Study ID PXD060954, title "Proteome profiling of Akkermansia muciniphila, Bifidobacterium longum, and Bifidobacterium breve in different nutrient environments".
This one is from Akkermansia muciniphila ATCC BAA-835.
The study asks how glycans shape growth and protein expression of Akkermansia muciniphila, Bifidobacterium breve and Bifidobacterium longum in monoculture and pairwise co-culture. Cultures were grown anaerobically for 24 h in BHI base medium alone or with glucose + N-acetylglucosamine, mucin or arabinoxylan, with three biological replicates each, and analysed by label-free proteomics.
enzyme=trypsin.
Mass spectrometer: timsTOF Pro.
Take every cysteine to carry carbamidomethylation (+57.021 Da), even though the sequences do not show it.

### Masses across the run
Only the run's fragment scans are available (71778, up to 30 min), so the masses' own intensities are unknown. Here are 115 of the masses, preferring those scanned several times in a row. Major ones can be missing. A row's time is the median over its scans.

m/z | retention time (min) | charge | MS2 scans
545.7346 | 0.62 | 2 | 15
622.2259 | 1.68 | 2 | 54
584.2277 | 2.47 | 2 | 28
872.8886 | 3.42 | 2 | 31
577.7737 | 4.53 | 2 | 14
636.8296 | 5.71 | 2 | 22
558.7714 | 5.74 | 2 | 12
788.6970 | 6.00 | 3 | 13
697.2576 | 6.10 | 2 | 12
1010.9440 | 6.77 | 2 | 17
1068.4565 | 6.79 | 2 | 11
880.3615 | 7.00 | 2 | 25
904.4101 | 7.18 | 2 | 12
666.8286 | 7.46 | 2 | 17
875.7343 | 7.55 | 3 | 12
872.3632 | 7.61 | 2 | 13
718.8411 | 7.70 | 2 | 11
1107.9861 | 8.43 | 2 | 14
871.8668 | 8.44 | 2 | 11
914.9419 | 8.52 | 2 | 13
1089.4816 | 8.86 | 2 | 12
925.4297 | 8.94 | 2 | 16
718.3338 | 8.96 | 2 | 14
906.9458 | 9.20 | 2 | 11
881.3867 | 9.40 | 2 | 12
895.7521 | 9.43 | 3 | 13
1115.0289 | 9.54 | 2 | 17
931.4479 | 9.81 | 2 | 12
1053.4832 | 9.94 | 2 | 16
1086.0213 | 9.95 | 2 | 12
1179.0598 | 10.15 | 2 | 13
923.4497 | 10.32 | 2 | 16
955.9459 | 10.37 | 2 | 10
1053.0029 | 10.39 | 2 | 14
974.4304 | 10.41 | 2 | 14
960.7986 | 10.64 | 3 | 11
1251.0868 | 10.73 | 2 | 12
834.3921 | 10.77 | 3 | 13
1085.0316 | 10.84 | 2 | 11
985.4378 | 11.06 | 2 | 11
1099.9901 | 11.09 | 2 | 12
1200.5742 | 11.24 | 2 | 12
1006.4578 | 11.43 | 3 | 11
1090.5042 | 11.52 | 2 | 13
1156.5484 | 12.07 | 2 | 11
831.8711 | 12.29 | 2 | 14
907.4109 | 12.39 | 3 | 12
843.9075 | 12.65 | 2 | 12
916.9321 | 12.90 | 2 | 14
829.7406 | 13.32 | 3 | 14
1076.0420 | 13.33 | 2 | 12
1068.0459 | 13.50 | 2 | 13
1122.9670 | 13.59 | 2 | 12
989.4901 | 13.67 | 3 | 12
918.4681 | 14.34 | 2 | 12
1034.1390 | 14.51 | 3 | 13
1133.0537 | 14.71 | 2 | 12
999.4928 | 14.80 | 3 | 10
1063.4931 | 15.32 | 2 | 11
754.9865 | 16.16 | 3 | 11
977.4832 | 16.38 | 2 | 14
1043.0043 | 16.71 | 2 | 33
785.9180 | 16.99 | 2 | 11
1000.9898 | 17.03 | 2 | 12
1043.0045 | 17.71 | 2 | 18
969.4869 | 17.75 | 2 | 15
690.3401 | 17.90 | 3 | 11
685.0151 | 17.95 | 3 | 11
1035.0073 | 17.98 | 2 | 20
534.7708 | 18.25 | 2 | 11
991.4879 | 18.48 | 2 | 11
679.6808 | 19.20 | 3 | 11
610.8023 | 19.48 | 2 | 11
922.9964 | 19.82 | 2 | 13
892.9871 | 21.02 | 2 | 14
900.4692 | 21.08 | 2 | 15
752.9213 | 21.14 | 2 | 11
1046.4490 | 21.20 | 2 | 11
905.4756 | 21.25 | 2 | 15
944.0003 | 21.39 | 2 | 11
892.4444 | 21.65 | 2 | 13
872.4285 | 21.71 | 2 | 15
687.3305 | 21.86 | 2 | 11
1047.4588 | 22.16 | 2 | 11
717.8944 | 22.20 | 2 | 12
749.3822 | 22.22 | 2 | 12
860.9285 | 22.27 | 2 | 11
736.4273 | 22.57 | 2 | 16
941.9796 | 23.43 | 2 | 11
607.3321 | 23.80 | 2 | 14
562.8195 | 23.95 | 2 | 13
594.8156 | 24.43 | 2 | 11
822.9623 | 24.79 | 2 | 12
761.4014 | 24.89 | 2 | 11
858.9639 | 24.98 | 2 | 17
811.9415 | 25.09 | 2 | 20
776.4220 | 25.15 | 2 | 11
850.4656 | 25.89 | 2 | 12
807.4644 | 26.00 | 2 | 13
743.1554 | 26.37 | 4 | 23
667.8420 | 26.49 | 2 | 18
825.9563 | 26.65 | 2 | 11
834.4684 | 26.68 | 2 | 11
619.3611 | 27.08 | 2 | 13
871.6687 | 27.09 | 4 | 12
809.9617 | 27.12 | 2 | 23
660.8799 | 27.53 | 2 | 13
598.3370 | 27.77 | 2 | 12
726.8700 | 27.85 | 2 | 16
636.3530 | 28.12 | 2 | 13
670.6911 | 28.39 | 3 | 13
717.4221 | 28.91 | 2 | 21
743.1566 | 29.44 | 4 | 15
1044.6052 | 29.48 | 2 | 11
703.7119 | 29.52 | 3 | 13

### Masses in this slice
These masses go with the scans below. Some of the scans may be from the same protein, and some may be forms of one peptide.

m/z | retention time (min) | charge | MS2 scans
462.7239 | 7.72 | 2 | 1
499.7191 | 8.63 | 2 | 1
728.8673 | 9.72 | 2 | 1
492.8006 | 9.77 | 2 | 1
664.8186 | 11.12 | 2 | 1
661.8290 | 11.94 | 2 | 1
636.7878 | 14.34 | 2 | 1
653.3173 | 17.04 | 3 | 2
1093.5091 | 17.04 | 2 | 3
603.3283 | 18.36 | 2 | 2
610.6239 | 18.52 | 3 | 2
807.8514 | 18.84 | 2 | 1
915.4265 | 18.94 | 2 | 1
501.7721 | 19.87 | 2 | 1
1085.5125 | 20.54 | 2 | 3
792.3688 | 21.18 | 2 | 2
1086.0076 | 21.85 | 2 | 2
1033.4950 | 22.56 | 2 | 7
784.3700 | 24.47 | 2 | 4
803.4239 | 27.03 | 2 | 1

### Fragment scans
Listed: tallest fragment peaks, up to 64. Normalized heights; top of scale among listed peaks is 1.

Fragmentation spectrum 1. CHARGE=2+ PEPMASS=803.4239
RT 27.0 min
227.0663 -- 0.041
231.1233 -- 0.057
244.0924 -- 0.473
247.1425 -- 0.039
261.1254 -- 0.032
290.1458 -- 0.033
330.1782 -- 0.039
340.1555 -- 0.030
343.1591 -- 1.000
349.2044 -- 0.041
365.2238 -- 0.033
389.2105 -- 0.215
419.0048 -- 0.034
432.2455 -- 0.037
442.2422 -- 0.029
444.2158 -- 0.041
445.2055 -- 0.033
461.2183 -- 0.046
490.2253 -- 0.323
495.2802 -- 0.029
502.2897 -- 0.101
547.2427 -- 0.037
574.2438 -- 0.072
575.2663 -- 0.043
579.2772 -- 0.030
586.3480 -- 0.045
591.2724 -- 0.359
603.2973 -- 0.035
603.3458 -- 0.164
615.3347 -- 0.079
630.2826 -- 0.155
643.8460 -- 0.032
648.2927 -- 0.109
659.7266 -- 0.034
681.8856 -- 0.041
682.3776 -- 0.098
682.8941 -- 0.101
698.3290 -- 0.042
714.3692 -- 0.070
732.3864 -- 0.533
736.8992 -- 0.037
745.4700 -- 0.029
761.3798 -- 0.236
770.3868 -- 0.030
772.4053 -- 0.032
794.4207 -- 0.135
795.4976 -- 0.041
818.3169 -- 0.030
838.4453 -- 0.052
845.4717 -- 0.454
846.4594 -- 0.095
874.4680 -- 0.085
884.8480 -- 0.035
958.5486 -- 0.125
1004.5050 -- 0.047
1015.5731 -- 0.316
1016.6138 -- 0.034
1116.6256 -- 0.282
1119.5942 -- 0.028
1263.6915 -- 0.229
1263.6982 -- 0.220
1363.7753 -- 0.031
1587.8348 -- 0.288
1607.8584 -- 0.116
What each peak is:
mz,ion
290.1458,y2+
389.2105,y3+
502.2897,y4+
603.3458,y5+
732.3864,y6+
845.4717,y7+
958.5486,y8+
1015.5731,y9+
1116.6256,y10+
1263.6915,y11+
681.8856,y12++
244.0924,b2+
343.1591,b3+
490.2253,b4+
591.2724,b5+
648.2927,b6+
761.3798,b7+
874.4680,b8+
714.3692,y6-H2O+
736.8992,y13-H2O++
227.0663,b2-NH3+
574.2438,b5-NH3+
630.2826,b6-H2O+
794.4207,p-H2O++
247.1425,internal VF
Peptide matches:
  DQVFTGLLETIVDR, very high, 99%

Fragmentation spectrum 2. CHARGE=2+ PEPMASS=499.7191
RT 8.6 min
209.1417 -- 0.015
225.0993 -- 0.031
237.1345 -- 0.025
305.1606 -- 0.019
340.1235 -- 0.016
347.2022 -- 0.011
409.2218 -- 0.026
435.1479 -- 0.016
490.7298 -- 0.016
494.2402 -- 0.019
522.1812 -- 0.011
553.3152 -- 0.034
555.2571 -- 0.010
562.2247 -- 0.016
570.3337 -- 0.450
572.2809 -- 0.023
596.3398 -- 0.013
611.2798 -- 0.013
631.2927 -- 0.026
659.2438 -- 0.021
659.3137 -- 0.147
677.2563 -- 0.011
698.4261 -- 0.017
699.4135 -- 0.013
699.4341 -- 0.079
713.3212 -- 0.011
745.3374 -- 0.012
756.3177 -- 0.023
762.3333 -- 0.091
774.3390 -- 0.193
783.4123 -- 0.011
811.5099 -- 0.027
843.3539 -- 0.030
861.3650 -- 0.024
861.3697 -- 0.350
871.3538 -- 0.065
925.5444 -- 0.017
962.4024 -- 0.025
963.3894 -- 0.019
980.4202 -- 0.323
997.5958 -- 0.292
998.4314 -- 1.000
What each peak is:
mz,ion
409.2218,y3+
572.2809,y4+
659.3137,y5+
774.3390,y6+
861.3697,y7+
225.0993,b2+
340.1235,b3+
677.2563,b6+
305.1606,y2-NH3+
555.2571,y4-NH3+
756.3177,y6-H2O+
843.3539,y7-H2O+
659.2438,b6-H2O+
998.4314,p+
Peptide matches:
  HSDSYSFR, very high, 99%

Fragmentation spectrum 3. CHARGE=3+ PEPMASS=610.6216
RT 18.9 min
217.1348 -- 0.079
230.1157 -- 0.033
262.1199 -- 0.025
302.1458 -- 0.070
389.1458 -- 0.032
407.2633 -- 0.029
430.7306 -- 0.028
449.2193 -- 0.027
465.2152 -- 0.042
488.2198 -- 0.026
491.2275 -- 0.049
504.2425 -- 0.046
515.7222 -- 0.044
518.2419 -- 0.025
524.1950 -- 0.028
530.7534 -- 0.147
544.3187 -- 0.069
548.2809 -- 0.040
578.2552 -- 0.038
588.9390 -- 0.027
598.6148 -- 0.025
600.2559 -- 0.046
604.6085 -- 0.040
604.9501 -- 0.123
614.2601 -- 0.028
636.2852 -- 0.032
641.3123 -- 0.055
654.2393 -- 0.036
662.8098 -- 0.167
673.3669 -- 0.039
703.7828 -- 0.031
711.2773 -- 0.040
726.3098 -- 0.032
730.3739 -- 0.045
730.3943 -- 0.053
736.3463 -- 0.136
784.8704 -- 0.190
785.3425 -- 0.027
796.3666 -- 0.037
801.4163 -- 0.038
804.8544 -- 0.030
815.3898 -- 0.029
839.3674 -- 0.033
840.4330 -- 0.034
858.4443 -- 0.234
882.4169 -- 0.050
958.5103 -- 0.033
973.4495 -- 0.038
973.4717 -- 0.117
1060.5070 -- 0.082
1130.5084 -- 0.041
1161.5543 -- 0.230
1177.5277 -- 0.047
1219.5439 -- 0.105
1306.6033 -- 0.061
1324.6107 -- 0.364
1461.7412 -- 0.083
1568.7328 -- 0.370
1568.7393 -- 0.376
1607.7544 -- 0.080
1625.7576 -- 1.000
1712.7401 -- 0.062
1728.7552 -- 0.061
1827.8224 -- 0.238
What each peak is:
mz,ion
407.2633,y3+
544.3187,y4+
673.3669,y5+
730.3943,y6+
801.4163,y7+
858.4443,y8+
973.4717,y9+
1060.5070,y10+
530.7534,y10++
1161.5543,y11+
1324.6107,y12+
662.8098,y12++
736.3463,y13++
1568.7393,y14+
784.8704,y14++
1625.7576,y15+
262.1199,b3+
840.4330,y8-H2O+
1306.6033,y12-H2O+
1607.7544,y15-H2O+
804.8544,y15-NH3++
488.2198,b5-H2O+
839.3674,b8-H2O+
604.6085,p-H2O+++
604.9501,p-NH3+++
449.2193,internal FGPF
465.2152,internal GPFY
Peptide matches:
  GFGPFYTSDGAGEHFLK, very high, 99%

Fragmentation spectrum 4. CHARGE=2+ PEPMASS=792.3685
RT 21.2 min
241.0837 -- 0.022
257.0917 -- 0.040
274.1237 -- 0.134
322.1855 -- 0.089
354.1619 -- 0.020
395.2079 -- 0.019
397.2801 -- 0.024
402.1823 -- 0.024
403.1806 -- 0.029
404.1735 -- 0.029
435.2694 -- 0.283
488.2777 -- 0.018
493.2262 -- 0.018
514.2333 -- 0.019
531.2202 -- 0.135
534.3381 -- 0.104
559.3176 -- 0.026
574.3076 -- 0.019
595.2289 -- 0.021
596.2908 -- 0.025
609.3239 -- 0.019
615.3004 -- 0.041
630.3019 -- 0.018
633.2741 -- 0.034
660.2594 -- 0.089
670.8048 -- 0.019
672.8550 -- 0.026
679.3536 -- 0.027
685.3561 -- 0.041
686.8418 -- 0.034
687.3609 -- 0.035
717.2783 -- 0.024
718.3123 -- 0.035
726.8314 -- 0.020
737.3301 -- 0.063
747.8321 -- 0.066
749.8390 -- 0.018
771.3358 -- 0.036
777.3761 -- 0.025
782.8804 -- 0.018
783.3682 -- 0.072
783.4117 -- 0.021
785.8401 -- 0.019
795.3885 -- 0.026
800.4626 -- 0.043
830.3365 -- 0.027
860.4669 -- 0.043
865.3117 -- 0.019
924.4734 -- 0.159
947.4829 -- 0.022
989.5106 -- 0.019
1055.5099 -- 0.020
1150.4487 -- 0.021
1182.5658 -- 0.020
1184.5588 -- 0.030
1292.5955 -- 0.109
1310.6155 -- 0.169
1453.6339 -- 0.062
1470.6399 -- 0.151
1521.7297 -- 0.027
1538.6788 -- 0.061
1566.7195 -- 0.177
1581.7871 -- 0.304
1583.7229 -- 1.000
What each peak is:
mz,ion
322.1855,y2+
435.2694,y3+
534.3381,y4+
924.4734,y7+
1182.5658,y9+
1310.6155,y10+
1470.6399,y11+
274.1237,b2+
402.1823,b3+
531.2202,b4+
660.2594,b5+
717.2783,b6+
989.5106,y8-CH4SO+
1292.5955,y10-H2O+
1453.6339,y11-NH3+
726.8314,y11-H2O++
783.3682,p-H2O++
1583.7229,p+
Peptide matches:
  LCQEEGM(ox)WVLFR, low, 45%
  ICQEEGM(ox)WVLFR, low, 45%
  LCQEEGMW(ox)VLFR, very low, 10%

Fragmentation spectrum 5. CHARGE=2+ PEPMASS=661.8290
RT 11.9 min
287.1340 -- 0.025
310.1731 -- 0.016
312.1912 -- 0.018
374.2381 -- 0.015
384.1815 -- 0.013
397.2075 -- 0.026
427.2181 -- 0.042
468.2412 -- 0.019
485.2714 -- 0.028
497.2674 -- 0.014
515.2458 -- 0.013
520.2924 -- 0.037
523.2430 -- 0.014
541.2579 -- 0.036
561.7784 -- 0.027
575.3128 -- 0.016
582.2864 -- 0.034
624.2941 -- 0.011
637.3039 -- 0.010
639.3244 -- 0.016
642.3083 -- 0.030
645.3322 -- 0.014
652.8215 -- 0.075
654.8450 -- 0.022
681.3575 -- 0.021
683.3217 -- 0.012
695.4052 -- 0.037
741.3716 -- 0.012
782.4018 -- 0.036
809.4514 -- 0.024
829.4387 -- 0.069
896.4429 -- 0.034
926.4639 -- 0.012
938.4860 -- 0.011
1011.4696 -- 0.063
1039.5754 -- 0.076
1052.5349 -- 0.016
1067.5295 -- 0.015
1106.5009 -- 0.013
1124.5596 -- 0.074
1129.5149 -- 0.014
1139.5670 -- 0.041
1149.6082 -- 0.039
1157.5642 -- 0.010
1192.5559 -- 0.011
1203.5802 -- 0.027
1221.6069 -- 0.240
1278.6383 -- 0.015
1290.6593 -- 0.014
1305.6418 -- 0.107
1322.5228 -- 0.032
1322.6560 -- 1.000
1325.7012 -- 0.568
What each peak is:
mz,ion
310.1731,y2+
397.2075,y3+
468.2412,y4+
582.2864,y5+
681.3575,y6+
782.4018,y7+
896.4429,y8+
1011.4696,y9+
1124.5596,y10+
1221.6069,y11+
312.1912,b3+
427.2181,b4+
541.2579,b5+
642.3083,b6+
741.3716,b7+
926.4639,b9+
523.2430,b5-H2O+
624.2941,b6-H2O+
652.8215,p-H2O++
1322.6560,p+
Peptide matches:
  TPLDNTVNASYK, very high, 99%

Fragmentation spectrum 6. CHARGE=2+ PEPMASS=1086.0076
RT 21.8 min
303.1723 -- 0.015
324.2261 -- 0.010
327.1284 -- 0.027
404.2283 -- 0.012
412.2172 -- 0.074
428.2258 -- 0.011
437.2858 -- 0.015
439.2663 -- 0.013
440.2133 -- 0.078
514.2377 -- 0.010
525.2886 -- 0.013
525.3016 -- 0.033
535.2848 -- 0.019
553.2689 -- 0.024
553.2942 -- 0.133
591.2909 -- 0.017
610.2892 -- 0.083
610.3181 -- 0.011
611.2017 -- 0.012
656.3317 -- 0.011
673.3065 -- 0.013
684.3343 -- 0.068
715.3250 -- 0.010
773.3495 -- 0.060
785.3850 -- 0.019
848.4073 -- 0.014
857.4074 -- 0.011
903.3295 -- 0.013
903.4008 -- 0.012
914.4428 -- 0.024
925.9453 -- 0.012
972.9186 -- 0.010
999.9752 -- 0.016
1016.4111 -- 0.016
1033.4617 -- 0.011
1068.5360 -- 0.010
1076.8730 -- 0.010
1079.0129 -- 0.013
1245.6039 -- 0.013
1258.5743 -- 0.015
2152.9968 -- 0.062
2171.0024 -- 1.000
What each peak is:
mz,ion
303.1723,y2+
553.2689,y4+
610.2892,y5+
773.3495,y6+
1258.5743,y10+
999.9752,y17++
327.1284,b4+
440.2133,b5+
553.2942,b6+
684.3343,b7+
785.3850,b8+
535.2848,b6-H2O+
412.2172,a5+
525.3016,a6+
2171.0024,p+
324.2261,internal PIL
Peptide matches:
  N(deam)GGPILMTQLENEYGSYQR, high, 95%

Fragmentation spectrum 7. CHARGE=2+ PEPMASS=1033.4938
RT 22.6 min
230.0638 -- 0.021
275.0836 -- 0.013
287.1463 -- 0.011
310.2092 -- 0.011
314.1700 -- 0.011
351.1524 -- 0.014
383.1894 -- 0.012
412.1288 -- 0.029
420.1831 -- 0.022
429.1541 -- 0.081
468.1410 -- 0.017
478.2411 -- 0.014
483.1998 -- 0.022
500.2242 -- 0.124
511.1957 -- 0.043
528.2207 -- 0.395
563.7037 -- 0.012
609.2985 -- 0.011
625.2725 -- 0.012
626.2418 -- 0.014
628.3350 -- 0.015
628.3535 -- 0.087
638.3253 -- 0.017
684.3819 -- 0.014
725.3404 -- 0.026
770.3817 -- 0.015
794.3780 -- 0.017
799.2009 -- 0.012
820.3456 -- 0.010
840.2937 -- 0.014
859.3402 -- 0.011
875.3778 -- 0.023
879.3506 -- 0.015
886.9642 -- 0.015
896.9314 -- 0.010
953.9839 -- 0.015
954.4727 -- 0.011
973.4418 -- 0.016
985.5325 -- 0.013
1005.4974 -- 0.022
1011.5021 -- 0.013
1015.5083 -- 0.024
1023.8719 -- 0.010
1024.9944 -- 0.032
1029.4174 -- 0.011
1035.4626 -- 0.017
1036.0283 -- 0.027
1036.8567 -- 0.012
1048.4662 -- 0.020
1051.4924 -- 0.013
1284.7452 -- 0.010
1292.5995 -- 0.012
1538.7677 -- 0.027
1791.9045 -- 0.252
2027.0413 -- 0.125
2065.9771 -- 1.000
What each peak is:
mz,ion
628.3535,y5+
1538.7677,y13+
1791.9045,y16+
275.0836,b2+
429.1541,b4+
528.2207,b5+
625.2725,b6+
412.1288,b4-NH3+
511.1957,b5-NH3+
500.2242,a5+
1024.9944,p-NH3++
2065.9771,p+
Peptide matches:
  CNPGVPVFSSETYPGWLR, high, 90%

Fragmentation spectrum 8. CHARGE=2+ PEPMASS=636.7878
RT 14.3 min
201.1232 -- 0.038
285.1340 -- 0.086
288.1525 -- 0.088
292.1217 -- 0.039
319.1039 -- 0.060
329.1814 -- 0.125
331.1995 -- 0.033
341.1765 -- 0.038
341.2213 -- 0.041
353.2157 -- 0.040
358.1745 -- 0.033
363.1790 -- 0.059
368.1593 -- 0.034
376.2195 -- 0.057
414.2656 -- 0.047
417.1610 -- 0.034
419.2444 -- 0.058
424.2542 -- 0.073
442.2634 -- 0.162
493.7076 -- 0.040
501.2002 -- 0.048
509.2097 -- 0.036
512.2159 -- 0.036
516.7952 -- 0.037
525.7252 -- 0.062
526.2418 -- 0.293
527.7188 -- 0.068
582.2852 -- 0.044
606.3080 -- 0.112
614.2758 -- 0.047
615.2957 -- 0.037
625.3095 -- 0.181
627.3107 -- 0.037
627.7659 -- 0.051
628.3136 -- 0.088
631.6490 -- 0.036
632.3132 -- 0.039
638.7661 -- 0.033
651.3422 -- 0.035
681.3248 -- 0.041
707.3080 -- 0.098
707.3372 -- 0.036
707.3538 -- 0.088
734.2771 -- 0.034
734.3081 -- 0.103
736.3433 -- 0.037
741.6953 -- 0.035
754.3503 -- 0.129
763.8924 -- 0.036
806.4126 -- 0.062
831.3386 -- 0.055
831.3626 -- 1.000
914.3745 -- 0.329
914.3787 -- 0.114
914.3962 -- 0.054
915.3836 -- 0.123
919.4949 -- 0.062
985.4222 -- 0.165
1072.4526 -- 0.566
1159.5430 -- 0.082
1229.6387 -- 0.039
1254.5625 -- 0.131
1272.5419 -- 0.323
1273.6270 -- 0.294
What each peak is:
mz,ion
363.1790,y3+
526.2418,y4+
625.3095,y5+
754.3503,y6+
914.3787,y7+
985.4222,y8+
1072.4526,y9+
201.1232,b2+
288.1525,b3+
509.2097,y4-NH3+
736.3433,y6-H2O+
527.7188,y9-H2O++
341.1765,b4-H2O+
319.1039,internal SAC
915.3836,y7+ isotope
Peptide matches:
  SLSACEVYGMR, very high, 99%
Another precursor seems to contribute: IGASLPPSMEDR (2+, m/z 636.81): b4+ 329.1814, b5+ 442.2634, y6+ 734.3081, y7+ 831.3626, y11+ 1159.5430

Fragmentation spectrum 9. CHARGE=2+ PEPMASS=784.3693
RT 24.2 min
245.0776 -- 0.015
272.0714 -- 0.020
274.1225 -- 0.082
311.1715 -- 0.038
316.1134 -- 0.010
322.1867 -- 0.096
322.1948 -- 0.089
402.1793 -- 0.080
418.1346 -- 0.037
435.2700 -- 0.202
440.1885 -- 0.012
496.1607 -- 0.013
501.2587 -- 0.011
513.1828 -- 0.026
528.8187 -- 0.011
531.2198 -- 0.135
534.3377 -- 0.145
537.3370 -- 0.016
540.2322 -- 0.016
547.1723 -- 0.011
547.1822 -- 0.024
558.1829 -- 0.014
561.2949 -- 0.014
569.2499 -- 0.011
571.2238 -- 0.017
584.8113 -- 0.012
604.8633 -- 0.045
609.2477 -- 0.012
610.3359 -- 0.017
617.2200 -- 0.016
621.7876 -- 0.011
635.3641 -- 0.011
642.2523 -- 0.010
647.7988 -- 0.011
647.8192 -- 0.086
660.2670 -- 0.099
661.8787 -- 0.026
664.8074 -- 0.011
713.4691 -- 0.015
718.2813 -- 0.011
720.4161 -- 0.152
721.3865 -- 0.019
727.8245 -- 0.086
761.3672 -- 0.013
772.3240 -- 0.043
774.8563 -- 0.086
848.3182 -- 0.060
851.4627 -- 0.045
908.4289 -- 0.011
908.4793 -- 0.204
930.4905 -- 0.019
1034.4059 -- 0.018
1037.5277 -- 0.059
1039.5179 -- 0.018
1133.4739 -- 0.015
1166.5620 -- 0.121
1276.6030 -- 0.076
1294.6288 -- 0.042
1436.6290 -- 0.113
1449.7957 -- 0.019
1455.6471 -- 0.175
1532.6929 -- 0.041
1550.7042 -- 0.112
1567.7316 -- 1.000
What each peak is:
mz,ion
322.1867,y2+
435.2700,y3+
534.3377,y4+
720.4161,y5+
851.4627,y6+
908.4793,y7+
1037.5277,y8+
1166.5620,y9+
1294.6288,y10+
647.8192,y10++
727.8245,y11++
274.1225,b2+
402.1793,b3+
531.2198,b4+
660.2670,b5+
848.3182,b7+
1034.4059,b8+
1133.4739,b9+
1276.6030,y10-H2O+
1436.6290,y11-H2O+
642.2523,b5-H2O+
1567.7316,p+
316.1134,internal EEG
547.1822,internal CQEE
Peptide matches:
  LCQEEGMWVLFR, low, 50%
  ICQEEGMWVLFR, low, 50%

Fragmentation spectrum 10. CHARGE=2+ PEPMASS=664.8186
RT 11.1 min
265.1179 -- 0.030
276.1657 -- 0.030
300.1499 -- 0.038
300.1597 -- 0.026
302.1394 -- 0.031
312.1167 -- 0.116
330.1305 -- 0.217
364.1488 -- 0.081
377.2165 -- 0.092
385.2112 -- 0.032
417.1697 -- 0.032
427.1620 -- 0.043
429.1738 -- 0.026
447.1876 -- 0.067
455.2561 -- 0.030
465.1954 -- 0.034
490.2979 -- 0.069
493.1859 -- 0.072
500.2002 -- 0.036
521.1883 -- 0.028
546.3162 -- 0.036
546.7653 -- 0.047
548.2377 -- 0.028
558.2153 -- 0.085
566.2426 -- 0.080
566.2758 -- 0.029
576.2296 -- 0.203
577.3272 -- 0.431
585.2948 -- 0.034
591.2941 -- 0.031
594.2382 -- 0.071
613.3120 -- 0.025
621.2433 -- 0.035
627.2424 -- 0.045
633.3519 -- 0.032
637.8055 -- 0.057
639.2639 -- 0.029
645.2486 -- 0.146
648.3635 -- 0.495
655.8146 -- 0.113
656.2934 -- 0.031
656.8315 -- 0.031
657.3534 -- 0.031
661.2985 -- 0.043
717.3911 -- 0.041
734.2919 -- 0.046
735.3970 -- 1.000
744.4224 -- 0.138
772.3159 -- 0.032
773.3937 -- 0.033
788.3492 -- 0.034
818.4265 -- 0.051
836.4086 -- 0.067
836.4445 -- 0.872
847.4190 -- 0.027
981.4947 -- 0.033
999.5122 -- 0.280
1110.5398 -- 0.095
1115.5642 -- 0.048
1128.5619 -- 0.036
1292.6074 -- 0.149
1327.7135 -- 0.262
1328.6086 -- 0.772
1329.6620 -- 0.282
What each peak is:
mz,ion
276.1657,y2+
377.2165,y3+
490.2979,y4+
577.3272,y5+
648.3635,y6+
735.3970,y7+
836.4445,y8+
999.5122,y9+
1128.5619,y10+
330.1305,b3+
493.1859,b4+
594.2382,b5+
717.3911,y7-H2O+
818.4265,y8-H2O+
981.4947,y9-H2O+
1110.5398,y10-H2O+
591.2941,y11-H2O++
312.1167,b3-H2O+
576.2296,b5-H2O+
734.2919,b7-H2O+
302.1394,a3+
465.1954,a4+
566.2426,a5+
655.8146,p-H2O++
265.1179,internal YT
364.1488,internal AEY
Peptide matches:
  EAEYTSASLTTR, very high, 99%

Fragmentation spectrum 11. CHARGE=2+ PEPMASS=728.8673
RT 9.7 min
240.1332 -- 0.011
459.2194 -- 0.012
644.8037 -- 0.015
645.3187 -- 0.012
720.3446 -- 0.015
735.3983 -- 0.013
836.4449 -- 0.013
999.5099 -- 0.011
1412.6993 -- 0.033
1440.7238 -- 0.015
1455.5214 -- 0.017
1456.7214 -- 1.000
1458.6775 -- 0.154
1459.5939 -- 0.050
Compared with scan 10, the neutral mass is about 128.10 Da heavier. Recurring here: that scan's y7+, y8+ and y9+.
What each peak is:
mz,ion
735.3983,y7+
836.4449,y8+
999.5099,y9+
240.1332,b2-H2O+
720.3446,p-NH3++
1456.7214,p+
Peptide matches:
  KEAEYTSASLTTR, high, 90%

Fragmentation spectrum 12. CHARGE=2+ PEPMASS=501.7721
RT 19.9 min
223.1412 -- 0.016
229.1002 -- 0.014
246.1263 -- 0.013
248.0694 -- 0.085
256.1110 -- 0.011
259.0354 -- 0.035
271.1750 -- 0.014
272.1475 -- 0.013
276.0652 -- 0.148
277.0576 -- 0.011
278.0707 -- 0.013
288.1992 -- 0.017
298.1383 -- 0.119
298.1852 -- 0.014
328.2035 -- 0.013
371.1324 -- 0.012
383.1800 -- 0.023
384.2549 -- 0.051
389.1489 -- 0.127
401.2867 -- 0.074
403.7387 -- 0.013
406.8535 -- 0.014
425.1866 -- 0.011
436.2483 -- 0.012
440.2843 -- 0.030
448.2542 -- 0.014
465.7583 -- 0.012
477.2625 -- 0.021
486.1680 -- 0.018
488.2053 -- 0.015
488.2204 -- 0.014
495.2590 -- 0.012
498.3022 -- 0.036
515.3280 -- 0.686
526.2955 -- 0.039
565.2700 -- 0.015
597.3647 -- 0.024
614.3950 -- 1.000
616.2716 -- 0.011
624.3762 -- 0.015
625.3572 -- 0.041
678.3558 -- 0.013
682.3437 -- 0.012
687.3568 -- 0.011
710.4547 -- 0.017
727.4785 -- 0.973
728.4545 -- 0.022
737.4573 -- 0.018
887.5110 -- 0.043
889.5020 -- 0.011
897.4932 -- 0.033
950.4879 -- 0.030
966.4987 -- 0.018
What each peak is:
mz,ion
288.1992,y2+
401.2867,y3+
515.3280,y4+
614.3950,y5+
727.4785,y6+
887.5110,y7+
276.0652,b2+
389.1489,b3+
488.2204,b4+
271.1750,y2-NH3+
384.2549,y3-NH3+
498.3022,y4-NH3+
597.3647,y5-NH3+
710.4547,y6-NH3+
371.1324,b3-H2O+
248.0694,a2+
440.2843,internal LVNL
Peptide matches:
  DCLVNLLR, very high, 99%

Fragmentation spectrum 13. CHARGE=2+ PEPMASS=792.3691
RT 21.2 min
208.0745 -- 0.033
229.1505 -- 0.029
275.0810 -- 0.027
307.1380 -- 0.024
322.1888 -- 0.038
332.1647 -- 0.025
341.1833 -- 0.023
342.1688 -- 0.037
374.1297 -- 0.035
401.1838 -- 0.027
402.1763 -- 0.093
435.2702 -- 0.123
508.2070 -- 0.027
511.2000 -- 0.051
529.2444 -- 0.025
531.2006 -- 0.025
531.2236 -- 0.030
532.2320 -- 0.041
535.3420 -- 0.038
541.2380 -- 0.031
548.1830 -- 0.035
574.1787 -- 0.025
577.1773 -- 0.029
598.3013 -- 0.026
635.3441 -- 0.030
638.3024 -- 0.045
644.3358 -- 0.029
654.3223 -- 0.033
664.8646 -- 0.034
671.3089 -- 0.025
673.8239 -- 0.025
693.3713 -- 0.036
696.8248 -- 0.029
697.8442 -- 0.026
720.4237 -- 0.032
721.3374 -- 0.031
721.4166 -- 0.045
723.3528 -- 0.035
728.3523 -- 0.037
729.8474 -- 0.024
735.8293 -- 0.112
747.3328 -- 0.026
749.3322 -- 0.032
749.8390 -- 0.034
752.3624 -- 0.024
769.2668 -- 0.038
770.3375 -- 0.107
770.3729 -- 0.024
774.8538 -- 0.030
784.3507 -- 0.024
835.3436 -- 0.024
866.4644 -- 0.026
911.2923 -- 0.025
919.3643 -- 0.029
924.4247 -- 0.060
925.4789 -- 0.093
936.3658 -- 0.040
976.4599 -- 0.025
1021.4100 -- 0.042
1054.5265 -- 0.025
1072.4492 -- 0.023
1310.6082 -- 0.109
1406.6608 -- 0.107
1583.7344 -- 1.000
What each peak is:
mz,ion
322.1888,y2+
435.2702,y3+
720.4237,y5+
1310.6082,y10+
735.8293,y11++
402.1763,b3+
531.2236,b4+
1406.6608,y11-CH4SO+
1583.7344,p+
Peptide matches:
  LCQEEGM(ox)WVLFR, low, 50%
  ICQEEGM(ox)WVLFR, low, 50%

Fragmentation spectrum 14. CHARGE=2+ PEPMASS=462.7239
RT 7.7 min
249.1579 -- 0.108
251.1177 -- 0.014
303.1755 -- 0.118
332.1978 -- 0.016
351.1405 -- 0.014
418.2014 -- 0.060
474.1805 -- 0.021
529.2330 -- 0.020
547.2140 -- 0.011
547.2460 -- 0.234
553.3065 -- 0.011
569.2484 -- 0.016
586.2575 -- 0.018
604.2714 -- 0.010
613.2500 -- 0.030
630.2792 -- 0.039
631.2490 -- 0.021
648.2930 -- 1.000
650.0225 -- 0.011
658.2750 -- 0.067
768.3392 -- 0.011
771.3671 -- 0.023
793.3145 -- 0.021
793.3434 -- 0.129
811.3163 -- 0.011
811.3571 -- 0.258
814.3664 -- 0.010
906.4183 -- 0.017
What each peak is:
mz,ion
303.1755,y3+
418.2014,y4+
547.2460,y5+
648.2930,y6+
811.3571,y7+
529.2330,y5-H2O+
630.2792,y6-H2O+
793.3434,y7-H2O+
249.1579,a2+
Peptide matches:
  LYTEDGAR, very high, 99%

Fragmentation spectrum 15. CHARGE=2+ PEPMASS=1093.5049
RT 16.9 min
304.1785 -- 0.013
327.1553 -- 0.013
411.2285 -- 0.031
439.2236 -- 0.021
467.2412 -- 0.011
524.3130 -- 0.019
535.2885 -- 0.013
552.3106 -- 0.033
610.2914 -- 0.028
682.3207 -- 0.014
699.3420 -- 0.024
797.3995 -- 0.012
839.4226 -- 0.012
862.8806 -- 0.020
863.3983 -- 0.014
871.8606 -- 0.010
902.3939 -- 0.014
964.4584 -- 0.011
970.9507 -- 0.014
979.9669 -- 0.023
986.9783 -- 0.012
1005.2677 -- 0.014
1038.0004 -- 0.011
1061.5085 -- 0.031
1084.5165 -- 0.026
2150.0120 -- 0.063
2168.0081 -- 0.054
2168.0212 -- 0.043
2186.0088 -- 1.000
What each peak is:
mz,ion
610.2914,y5+
902.3939,y7+
439.2236,b5+
552.3106,b6+
699.3420,b7+
970.9507,y16-NH3++
535.2885,b6-NH3+
682.3207,b7-NH3+
524.3130,a6+
1061.5085,p-CH4SO++
2186.0088,p+
Peptide matches:
  NGGPILM(ox)TQLENEYGSYQR, high, 90%

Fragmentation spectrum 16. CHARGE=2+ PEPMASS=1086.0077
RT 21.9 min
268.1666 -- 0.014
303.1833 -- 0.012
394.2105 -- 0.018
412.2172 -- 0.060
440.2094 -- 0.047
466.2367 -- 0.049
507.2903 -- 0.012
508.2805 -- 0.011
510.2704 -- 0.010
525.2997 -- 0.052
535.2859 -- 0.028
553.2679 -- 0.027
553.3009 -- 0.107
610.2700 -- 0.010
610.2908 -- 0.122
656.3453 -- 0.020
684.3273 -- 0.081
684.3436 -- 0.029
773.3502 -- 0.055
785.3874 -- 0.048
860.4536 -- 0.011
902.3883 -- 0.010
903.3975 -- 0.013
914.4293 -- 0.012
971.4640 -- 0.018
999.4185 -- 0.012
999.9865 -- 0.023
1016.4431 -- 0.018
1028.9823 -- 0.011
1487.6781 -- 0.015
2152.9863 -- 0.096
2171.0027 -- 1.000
Same precursor as scan 6 and at about the same time. Shared peaks include scan 6's b5+, b6+, b7+, b8+, y4+, y5+, y6+ and y17++.
What each peak is:
mz,ion
303.1833,y2+
466.2367,y3+
553.2679,y4+
610.2908,y5+
773.3502,y6+
902.3883,y7+
1016.4431,y8+
1487.6781,y12+
971.4640,y16++
999.9865,y17++
440.2094,b5+
553.3009,b6+
684.3436,b7+
785.3874,b8+
999.4185,y8-NH3+
914.4293,y15-NH3++
535.2859,b6-H2O+
412.2172,a5+
525.2997,a6+
656.3453,a7+
2171.0027,p+
268.1666,internal GPI
Peptide matches:
  N(deam)GGPILMTQLENEYGSYQR, high, 95%

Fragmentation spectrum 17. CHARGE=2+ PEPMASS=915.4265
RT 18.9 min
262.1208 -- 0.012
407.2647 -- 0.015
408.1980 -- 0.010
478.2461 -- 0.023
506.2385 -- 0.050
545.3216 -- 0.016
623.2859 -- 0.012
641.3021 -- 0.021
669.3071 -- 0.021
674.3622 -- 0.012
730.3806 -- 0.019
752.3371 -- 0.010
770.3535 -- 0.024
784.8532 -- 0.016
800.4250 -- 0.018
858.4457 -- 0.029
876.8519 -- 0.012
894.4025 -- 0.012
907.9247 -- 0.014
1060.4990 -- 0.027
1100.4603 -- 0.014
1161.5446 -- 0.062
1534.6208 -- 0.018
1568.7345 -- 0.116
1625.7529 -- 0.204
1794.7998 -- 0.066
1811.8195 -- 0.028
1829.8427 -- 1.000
Same neutral mass as scan 3, in a different charge state and at about the same time. Recurring here: scan 3's b3+, y3+, y6+, y8+, y10+, y11+, y14+ and y15+.
What each peak is:
mz,ion
407.2647,y3+
730.3806,y6+
858.4457,y8+
1060.4990,y10+
1161.5446,y11+
1568.7345,y14+
1625.7529,y15+
262.1208,b3+
506.2385,b5+
669.3071,b6+
770.3535,b7+
1100.4603,b11+
752.3371,b7-H2O+
478.2461,a5+
641.3021,a6+
1829.8427,p+
Peptide matches:
  GFGPFYTSDGAGEHFLK, very high, 99%

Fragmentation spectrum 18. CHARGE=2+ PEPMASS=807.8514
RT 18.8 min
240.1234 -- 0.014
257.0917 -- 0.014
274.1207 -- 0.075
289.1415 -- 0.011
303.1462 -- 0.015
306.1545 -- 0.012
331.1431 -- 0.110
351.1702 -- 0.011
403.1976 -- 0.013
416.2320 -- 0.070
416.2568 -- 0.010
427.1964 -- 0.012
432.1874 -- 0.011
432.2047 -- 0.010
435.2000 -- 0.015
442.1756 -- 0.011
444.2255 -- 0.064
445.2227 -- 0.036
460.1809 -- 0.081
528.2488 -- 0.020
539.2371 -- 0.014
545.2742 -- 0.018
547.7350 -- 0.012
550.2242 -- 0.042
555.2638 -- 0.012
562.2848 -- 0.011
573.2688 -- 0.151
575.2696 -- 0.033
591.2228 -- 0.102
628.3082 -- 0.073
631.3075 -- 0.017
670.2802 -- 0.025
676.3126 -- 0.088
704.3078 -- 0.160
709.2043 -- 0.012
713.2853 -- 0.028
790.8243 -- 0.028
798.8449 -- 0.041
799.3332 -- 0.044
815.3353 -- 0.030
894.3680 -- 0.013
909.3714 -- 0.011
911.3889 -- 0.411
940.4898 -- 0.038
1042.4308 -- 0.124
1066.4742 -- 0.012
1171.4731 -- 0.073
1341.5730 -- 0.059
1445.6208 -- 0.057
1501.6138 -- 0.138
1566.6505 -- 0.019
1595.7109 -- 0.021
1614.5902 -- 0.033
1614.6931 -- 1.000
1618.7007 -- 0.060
What each peak is:
mz,ion
306.1545,y2+
435.2000,y3+
550.2242,y4+
713.2853,y5+
911.3889,y7+
1042.4308,y8+
1171.4731,y9+
1341.5730,y11+
1501.6138,y12+
274.1207,b2+
331.1431,b3+
444.2255,b4+
573.2688,b5+
704.3078,b6+
894.3680,y7-NH3+
555.2638,b5-H2O+
303.1462,a3+
416.2320,a4+
545.2742,a5+
676.3126,a6+
798.8449,p-H2O++
799.3332,p-NH3++
1614.6931,p+
460.1809,internal CGLE
Peptide matches:
  LCGLEMPTYDEMR, very high, 99%

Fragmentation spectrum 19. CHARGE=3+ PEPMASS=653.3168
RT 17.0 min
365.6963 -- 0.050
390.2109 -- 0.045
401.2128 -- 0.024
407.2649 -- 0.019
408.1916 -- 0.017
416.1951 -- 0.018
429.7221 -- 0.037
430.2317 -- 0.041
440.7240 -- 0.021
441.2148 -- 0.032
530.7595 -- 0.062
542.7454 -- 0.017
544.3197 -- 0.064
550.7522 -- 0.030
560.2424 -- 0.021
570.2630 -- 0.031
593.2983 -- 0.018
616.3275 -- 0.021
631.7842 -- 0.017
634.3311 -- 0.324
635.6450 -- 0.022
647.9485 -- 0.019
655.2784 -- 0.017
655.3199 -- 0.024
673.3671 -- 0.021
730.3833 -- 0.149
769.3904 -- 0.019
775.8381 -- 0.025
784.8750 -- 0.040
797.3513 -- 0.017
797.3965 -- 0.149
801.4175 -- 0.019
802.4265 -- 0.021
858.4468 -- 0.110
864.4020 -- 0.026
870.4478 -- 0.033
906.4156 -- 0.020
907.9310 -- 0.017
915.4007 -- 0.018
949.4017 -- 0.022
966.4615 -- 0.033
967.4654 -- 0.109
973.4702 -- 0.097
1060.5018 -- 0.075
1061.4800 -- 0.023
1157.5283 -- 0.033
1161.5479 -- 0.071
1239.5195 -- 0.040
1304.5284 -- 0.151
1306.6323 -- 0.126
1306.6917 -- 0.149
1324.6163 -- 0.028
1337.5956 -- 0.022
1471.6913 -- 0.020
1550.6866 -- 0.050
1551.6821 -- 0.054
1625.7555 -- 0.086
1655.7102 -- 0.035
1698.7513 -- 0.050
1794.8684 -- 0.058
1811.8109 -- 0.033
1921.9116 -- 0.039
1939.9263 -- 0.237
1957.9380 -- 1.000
Compared with scan 3, the neutral mass is about 128.09 Da heavier. Shared peaks include scan 3's y8+, y9+, y10+, y10++, y11+, y12+, y14++ and y15+. Moved by the same mass: that scan's b3+ to 390.2109 (b4+ here).
What each peak is:
mz,ion
407.2649,y3+
544.3197,y4+
673.3671,y5+
730.3833,y6+
365.6963,y6++
801.4175,y7+
401.2128,y7++
858.4468,y8+
429.7221,y8++
973.4702,y9+
1060.5018,y10+
530.7595,y10++
1161.5479,y11+
1324.6163,y12+
1471.6913,y13+
784.8750,y14++
1625.7555,y15+
390.2109,b4+
634.3311,b6+
797.3965,b7+
550.7522,b10++
1157.5283,b11+
1551.6821,b15+
1698.7513,b16+
1811.8109,b17+
906.4156,b17++
616.3275,b6-H2O+
440.7240,b8-H2O++
441.2148,b8-NH3++
967.4654,b9-H2O+
570.2630,b11-H2O++
1957.9380,p+
408.1916,internal PFY
Peptide matches:
  KGFGPFYTSDGAGEHFLK, very high, 99%

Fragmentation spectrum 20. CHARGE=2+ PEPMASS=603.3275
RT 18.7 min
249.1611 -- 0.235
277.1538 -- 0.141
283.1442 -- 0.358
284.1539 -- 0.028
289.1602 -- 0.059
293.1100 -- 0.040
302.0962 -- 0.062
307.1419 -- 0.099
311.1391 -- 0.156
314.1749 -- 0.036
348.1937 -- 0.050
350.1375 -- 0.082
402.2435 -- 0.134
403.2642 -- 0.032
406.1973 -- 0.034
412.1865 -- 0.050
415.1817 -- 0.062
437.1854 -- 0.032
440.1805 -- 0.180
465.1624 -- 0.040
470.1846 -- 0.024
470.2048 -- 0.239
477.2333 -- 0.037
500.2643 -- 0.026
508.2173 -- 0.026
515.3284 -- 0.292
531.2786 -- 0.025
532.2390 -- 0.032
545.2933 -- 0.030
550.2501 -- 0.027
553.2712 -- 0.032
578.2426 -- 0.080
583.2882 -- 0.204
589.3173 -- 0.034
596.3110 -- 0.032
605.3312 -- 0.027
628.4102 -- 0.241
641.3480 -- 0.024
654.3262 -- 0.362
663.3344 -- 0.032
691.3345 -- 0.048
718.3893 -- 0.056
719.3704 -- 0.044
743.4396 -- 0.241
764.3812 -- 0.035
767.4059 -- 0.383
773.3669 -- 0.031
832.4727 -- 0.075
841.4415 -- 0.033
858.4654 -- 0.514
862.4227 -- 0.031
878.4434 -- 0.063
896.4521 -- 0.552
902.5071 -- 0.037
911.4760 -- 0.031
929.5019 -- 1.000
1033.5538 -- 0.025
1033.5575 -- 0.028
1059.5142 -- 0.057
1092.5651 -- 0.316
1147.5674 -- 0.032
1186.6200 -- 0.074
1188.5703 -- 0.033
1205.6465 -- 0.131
What each peak is:
mz,ion
289.1602,y2+
402.2435,y3+
515.3284,y4+
628.4102,y5+
743.4396,y6+
858.4654,y7+
929.5019,y8+
1092.5651,y9+
277.1538,b2+
348.1937,b3+
578.2426,b5+
691.3345,b6+
841.4415,y7-NH3+
249.1611,a2+
550.2501,a5+
663.3344,a6+
1205.6465,p+
302.0962,internal ADD
415.1817,internal ADDI
465.1624,internal YADD
Peptide matches:
  LYADDILLNR, very high, 99%
Another precursor seems to contribute: FYELALYCK (2+, m/z 603.80): y2+ 307.1419, b2+ 311.1391, b3+ 440.1805, y3+ 470.2048, y4+ 583.2882, y5+ 654.3262, y6+ 767.4059, y7+ 896.4521, y8+ 1059.5142

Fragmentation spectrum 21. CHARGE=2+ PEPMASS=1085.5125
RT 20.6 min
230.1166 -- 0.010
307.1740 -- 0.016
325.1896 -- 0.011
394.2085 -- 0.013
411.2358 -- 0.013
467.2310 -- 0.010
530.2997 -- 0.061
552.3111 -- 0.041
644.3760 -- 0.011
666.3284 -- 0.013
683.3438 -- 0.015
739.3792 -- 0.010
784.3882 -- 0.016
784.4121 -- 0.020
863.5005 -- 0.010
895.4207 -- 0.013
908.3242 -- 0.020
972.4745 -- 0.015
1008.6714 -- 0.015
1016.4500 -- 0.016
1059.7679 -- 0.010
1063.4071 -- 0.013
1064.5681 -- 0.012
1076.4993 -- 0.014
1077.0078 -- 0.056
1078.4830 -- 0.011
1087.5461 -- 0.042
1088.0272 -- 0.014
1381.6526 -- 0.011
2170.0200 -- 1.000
Against scan 6, this peptide measures about 0.99 Da lighter. Moved by the same mass: that scan's b6+ to 552.3111, b7+ to 683.3438, b8+ to 784.4121.
What each peak is:
mz,ion
1016.4500,y8+
552.3111,b6+
683.3438,b7+
784.4121,b8+
666.3284,b7-NH3+
895.4207,b9-NH3+
1076.4993,p-H2O++
1077.0078,p-NH3++
2170.0200,p+
Peptide matches:
  NGGPILMTQLENEYGSYQR, low, 60%

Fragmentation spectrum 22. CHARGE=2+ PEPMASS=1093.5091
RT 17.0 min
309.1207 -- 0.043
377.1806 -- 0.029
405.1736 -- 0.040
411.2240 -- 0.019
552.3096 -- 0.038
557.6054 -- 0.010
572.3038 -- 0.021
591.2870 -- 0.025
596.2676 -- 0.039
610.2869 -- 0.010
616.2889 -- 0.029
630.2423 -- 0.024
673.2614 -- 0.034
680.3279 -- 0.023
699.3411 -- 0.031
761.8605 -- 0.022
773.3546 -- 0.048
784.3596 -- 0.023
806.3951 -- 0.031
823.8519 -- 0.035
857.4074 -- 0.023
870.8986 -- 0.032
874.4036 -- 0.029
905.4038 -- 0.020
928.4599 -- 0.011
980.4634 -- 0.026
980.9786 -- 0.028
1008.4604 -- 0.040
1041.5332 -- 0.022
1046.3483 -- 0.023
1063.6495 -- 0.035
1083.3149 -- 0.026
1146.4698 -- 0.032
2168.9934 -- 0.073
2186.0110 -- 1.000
Same precursor as scan 15 and at about the same time. Recurring here: scan 15's b6+, b7+ and y5+.
What each peak is:
mz,ion
610.2869,y5+
773.3546,y6+
874.4036,y14++
552.3096,b6+
699.3411,b7+
928.4599,b9+
1041.5332,b10+
309.1207,b4-NH3+
2186.0110,p+
Peptide matches:
  NGGPILM(ox)TQLENEYGSYQR, high, 90%

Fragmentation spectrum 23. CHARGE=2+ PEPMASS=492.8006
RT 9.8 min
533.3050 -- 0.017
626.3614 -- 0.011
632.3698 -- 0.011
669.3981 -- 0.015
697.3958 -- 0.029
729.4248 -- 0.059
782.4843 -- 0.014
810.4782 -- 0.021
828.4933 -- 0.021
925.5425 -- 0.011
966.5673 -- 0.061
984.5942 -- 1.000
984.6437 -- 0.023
What each peak is:
mz,ion
533.3050,y5+
632.3698,y6+
729.4248,y7+
828.4933,y8+
626.3614,b6+
697.3958,b7+
810.4782,b8+
782.4843,a8+
984.5942,p+
Peptide matches:
  RVPVSSALR, high, 90%

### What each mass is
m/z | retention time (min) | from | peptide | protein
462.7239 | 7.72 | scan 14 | LYTEDGAR | Magnesium transport protein CorA (B2URE4)
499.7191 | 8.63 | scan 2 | HSDSYSFR | Magnesium transport protein CorA (B2URE4)
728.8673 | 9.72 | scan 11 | KEAEYTSASLTTR | Glycoside hydrolase family 16 (B2UQH3)
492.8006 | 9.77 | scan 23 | RVPVSSALR | Magnesium transport protein CorA (B2URE4)
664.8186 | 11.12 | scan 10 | EAEYTSASLTTR | Glycoside hydrolase family 16 (B2UQH3)
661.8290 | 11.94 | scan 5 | TPLDNTVNASYK | Glycoside hydrolase family 16 (B2UQH3)
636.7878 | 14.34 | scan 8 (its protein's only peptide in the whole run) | SLSACEVYGMR | Zinc finger SWIM domain protein (B2UQE0) (rests on one peptide)
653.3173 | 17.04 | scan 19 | KGFGPFYTSDGAGEHFLK | Beta-galactosidase (B2UQ71)
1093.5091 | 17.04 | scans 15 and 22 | NGGPILM(ox)TQLENEYGSYQR | Beta-galactosidase (B2UQ71)
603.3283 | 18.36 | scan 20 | LYADDILLNR | Glycoside hydrolase family 16 (B2UQH3)
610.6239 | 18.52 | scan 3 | GFGPFYTSDGAGEHFLK | Beta-galactosidase (B2UQ71)
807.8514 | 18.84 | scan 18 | LCGLEMPTYDEMR | Magnesium transport protein CorA (B2URE4)
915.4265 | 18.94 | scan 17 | GFGPFYTSDGAGEHFLK | Beta-galactosidase (B2UQ71)
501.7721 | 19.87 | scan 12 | DCLVNLLR | Magnesium transport protein CorA (B2URE4)
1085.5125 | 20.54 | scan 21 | NGGPILMTQLENEYGSYQR (uncertain) | Beta-galactosidase (B2UQ71), if the peptide is right
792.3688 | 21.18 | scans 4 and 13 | LCQEEGM(ox)WVLFR (I or L uncertain) | Beta-galactosidase (B2UQ71)
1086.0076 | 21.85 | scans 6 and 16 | N(deam)GGPILMTQLENEYGSYQR | Beta-galactosidase (B2UQ71)
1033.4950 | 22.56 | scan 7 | CNPGVPVFSSETYPGWLR | Beta-galactosidase (B2UQ71)
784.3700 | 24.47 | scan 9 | LCQEEGMWVLFR (I or L uncertain) | Beta-galactosidase (B2UQ71)
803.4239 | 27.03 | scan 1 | DQVFTGLLETIVDR | Magnesium transport protein CorA (B2URE4)

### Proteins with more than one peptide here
- Scans 1, 2, 12, 14, 18 and 23: 6 peptides of Magnesium transport protein CorA (Amuc_1204, B2URE4). These scans cover residues 47-59, 67-74, 108-115, 130-143, 175-183 and 201-208 of its 330 residues.
- Scans 3, 4, 6, 7, 9, 13, 15, 16, 17, 19 and 22: 5 peptides of Beta-galactosidase (Amuc_0771, B2UQ71). These scans cover residues 125-136, 192-210, 226-243 and 269-286 of its 643 residues. Scan 21 may belong here too.
- Scans 5, 10, 11 and 20: 4 peptides of Glycoside hydrolase family 16 (Amuc_0875, B2UQH3). These scans cover residues 119-131 and 233-254 of its 313 residues.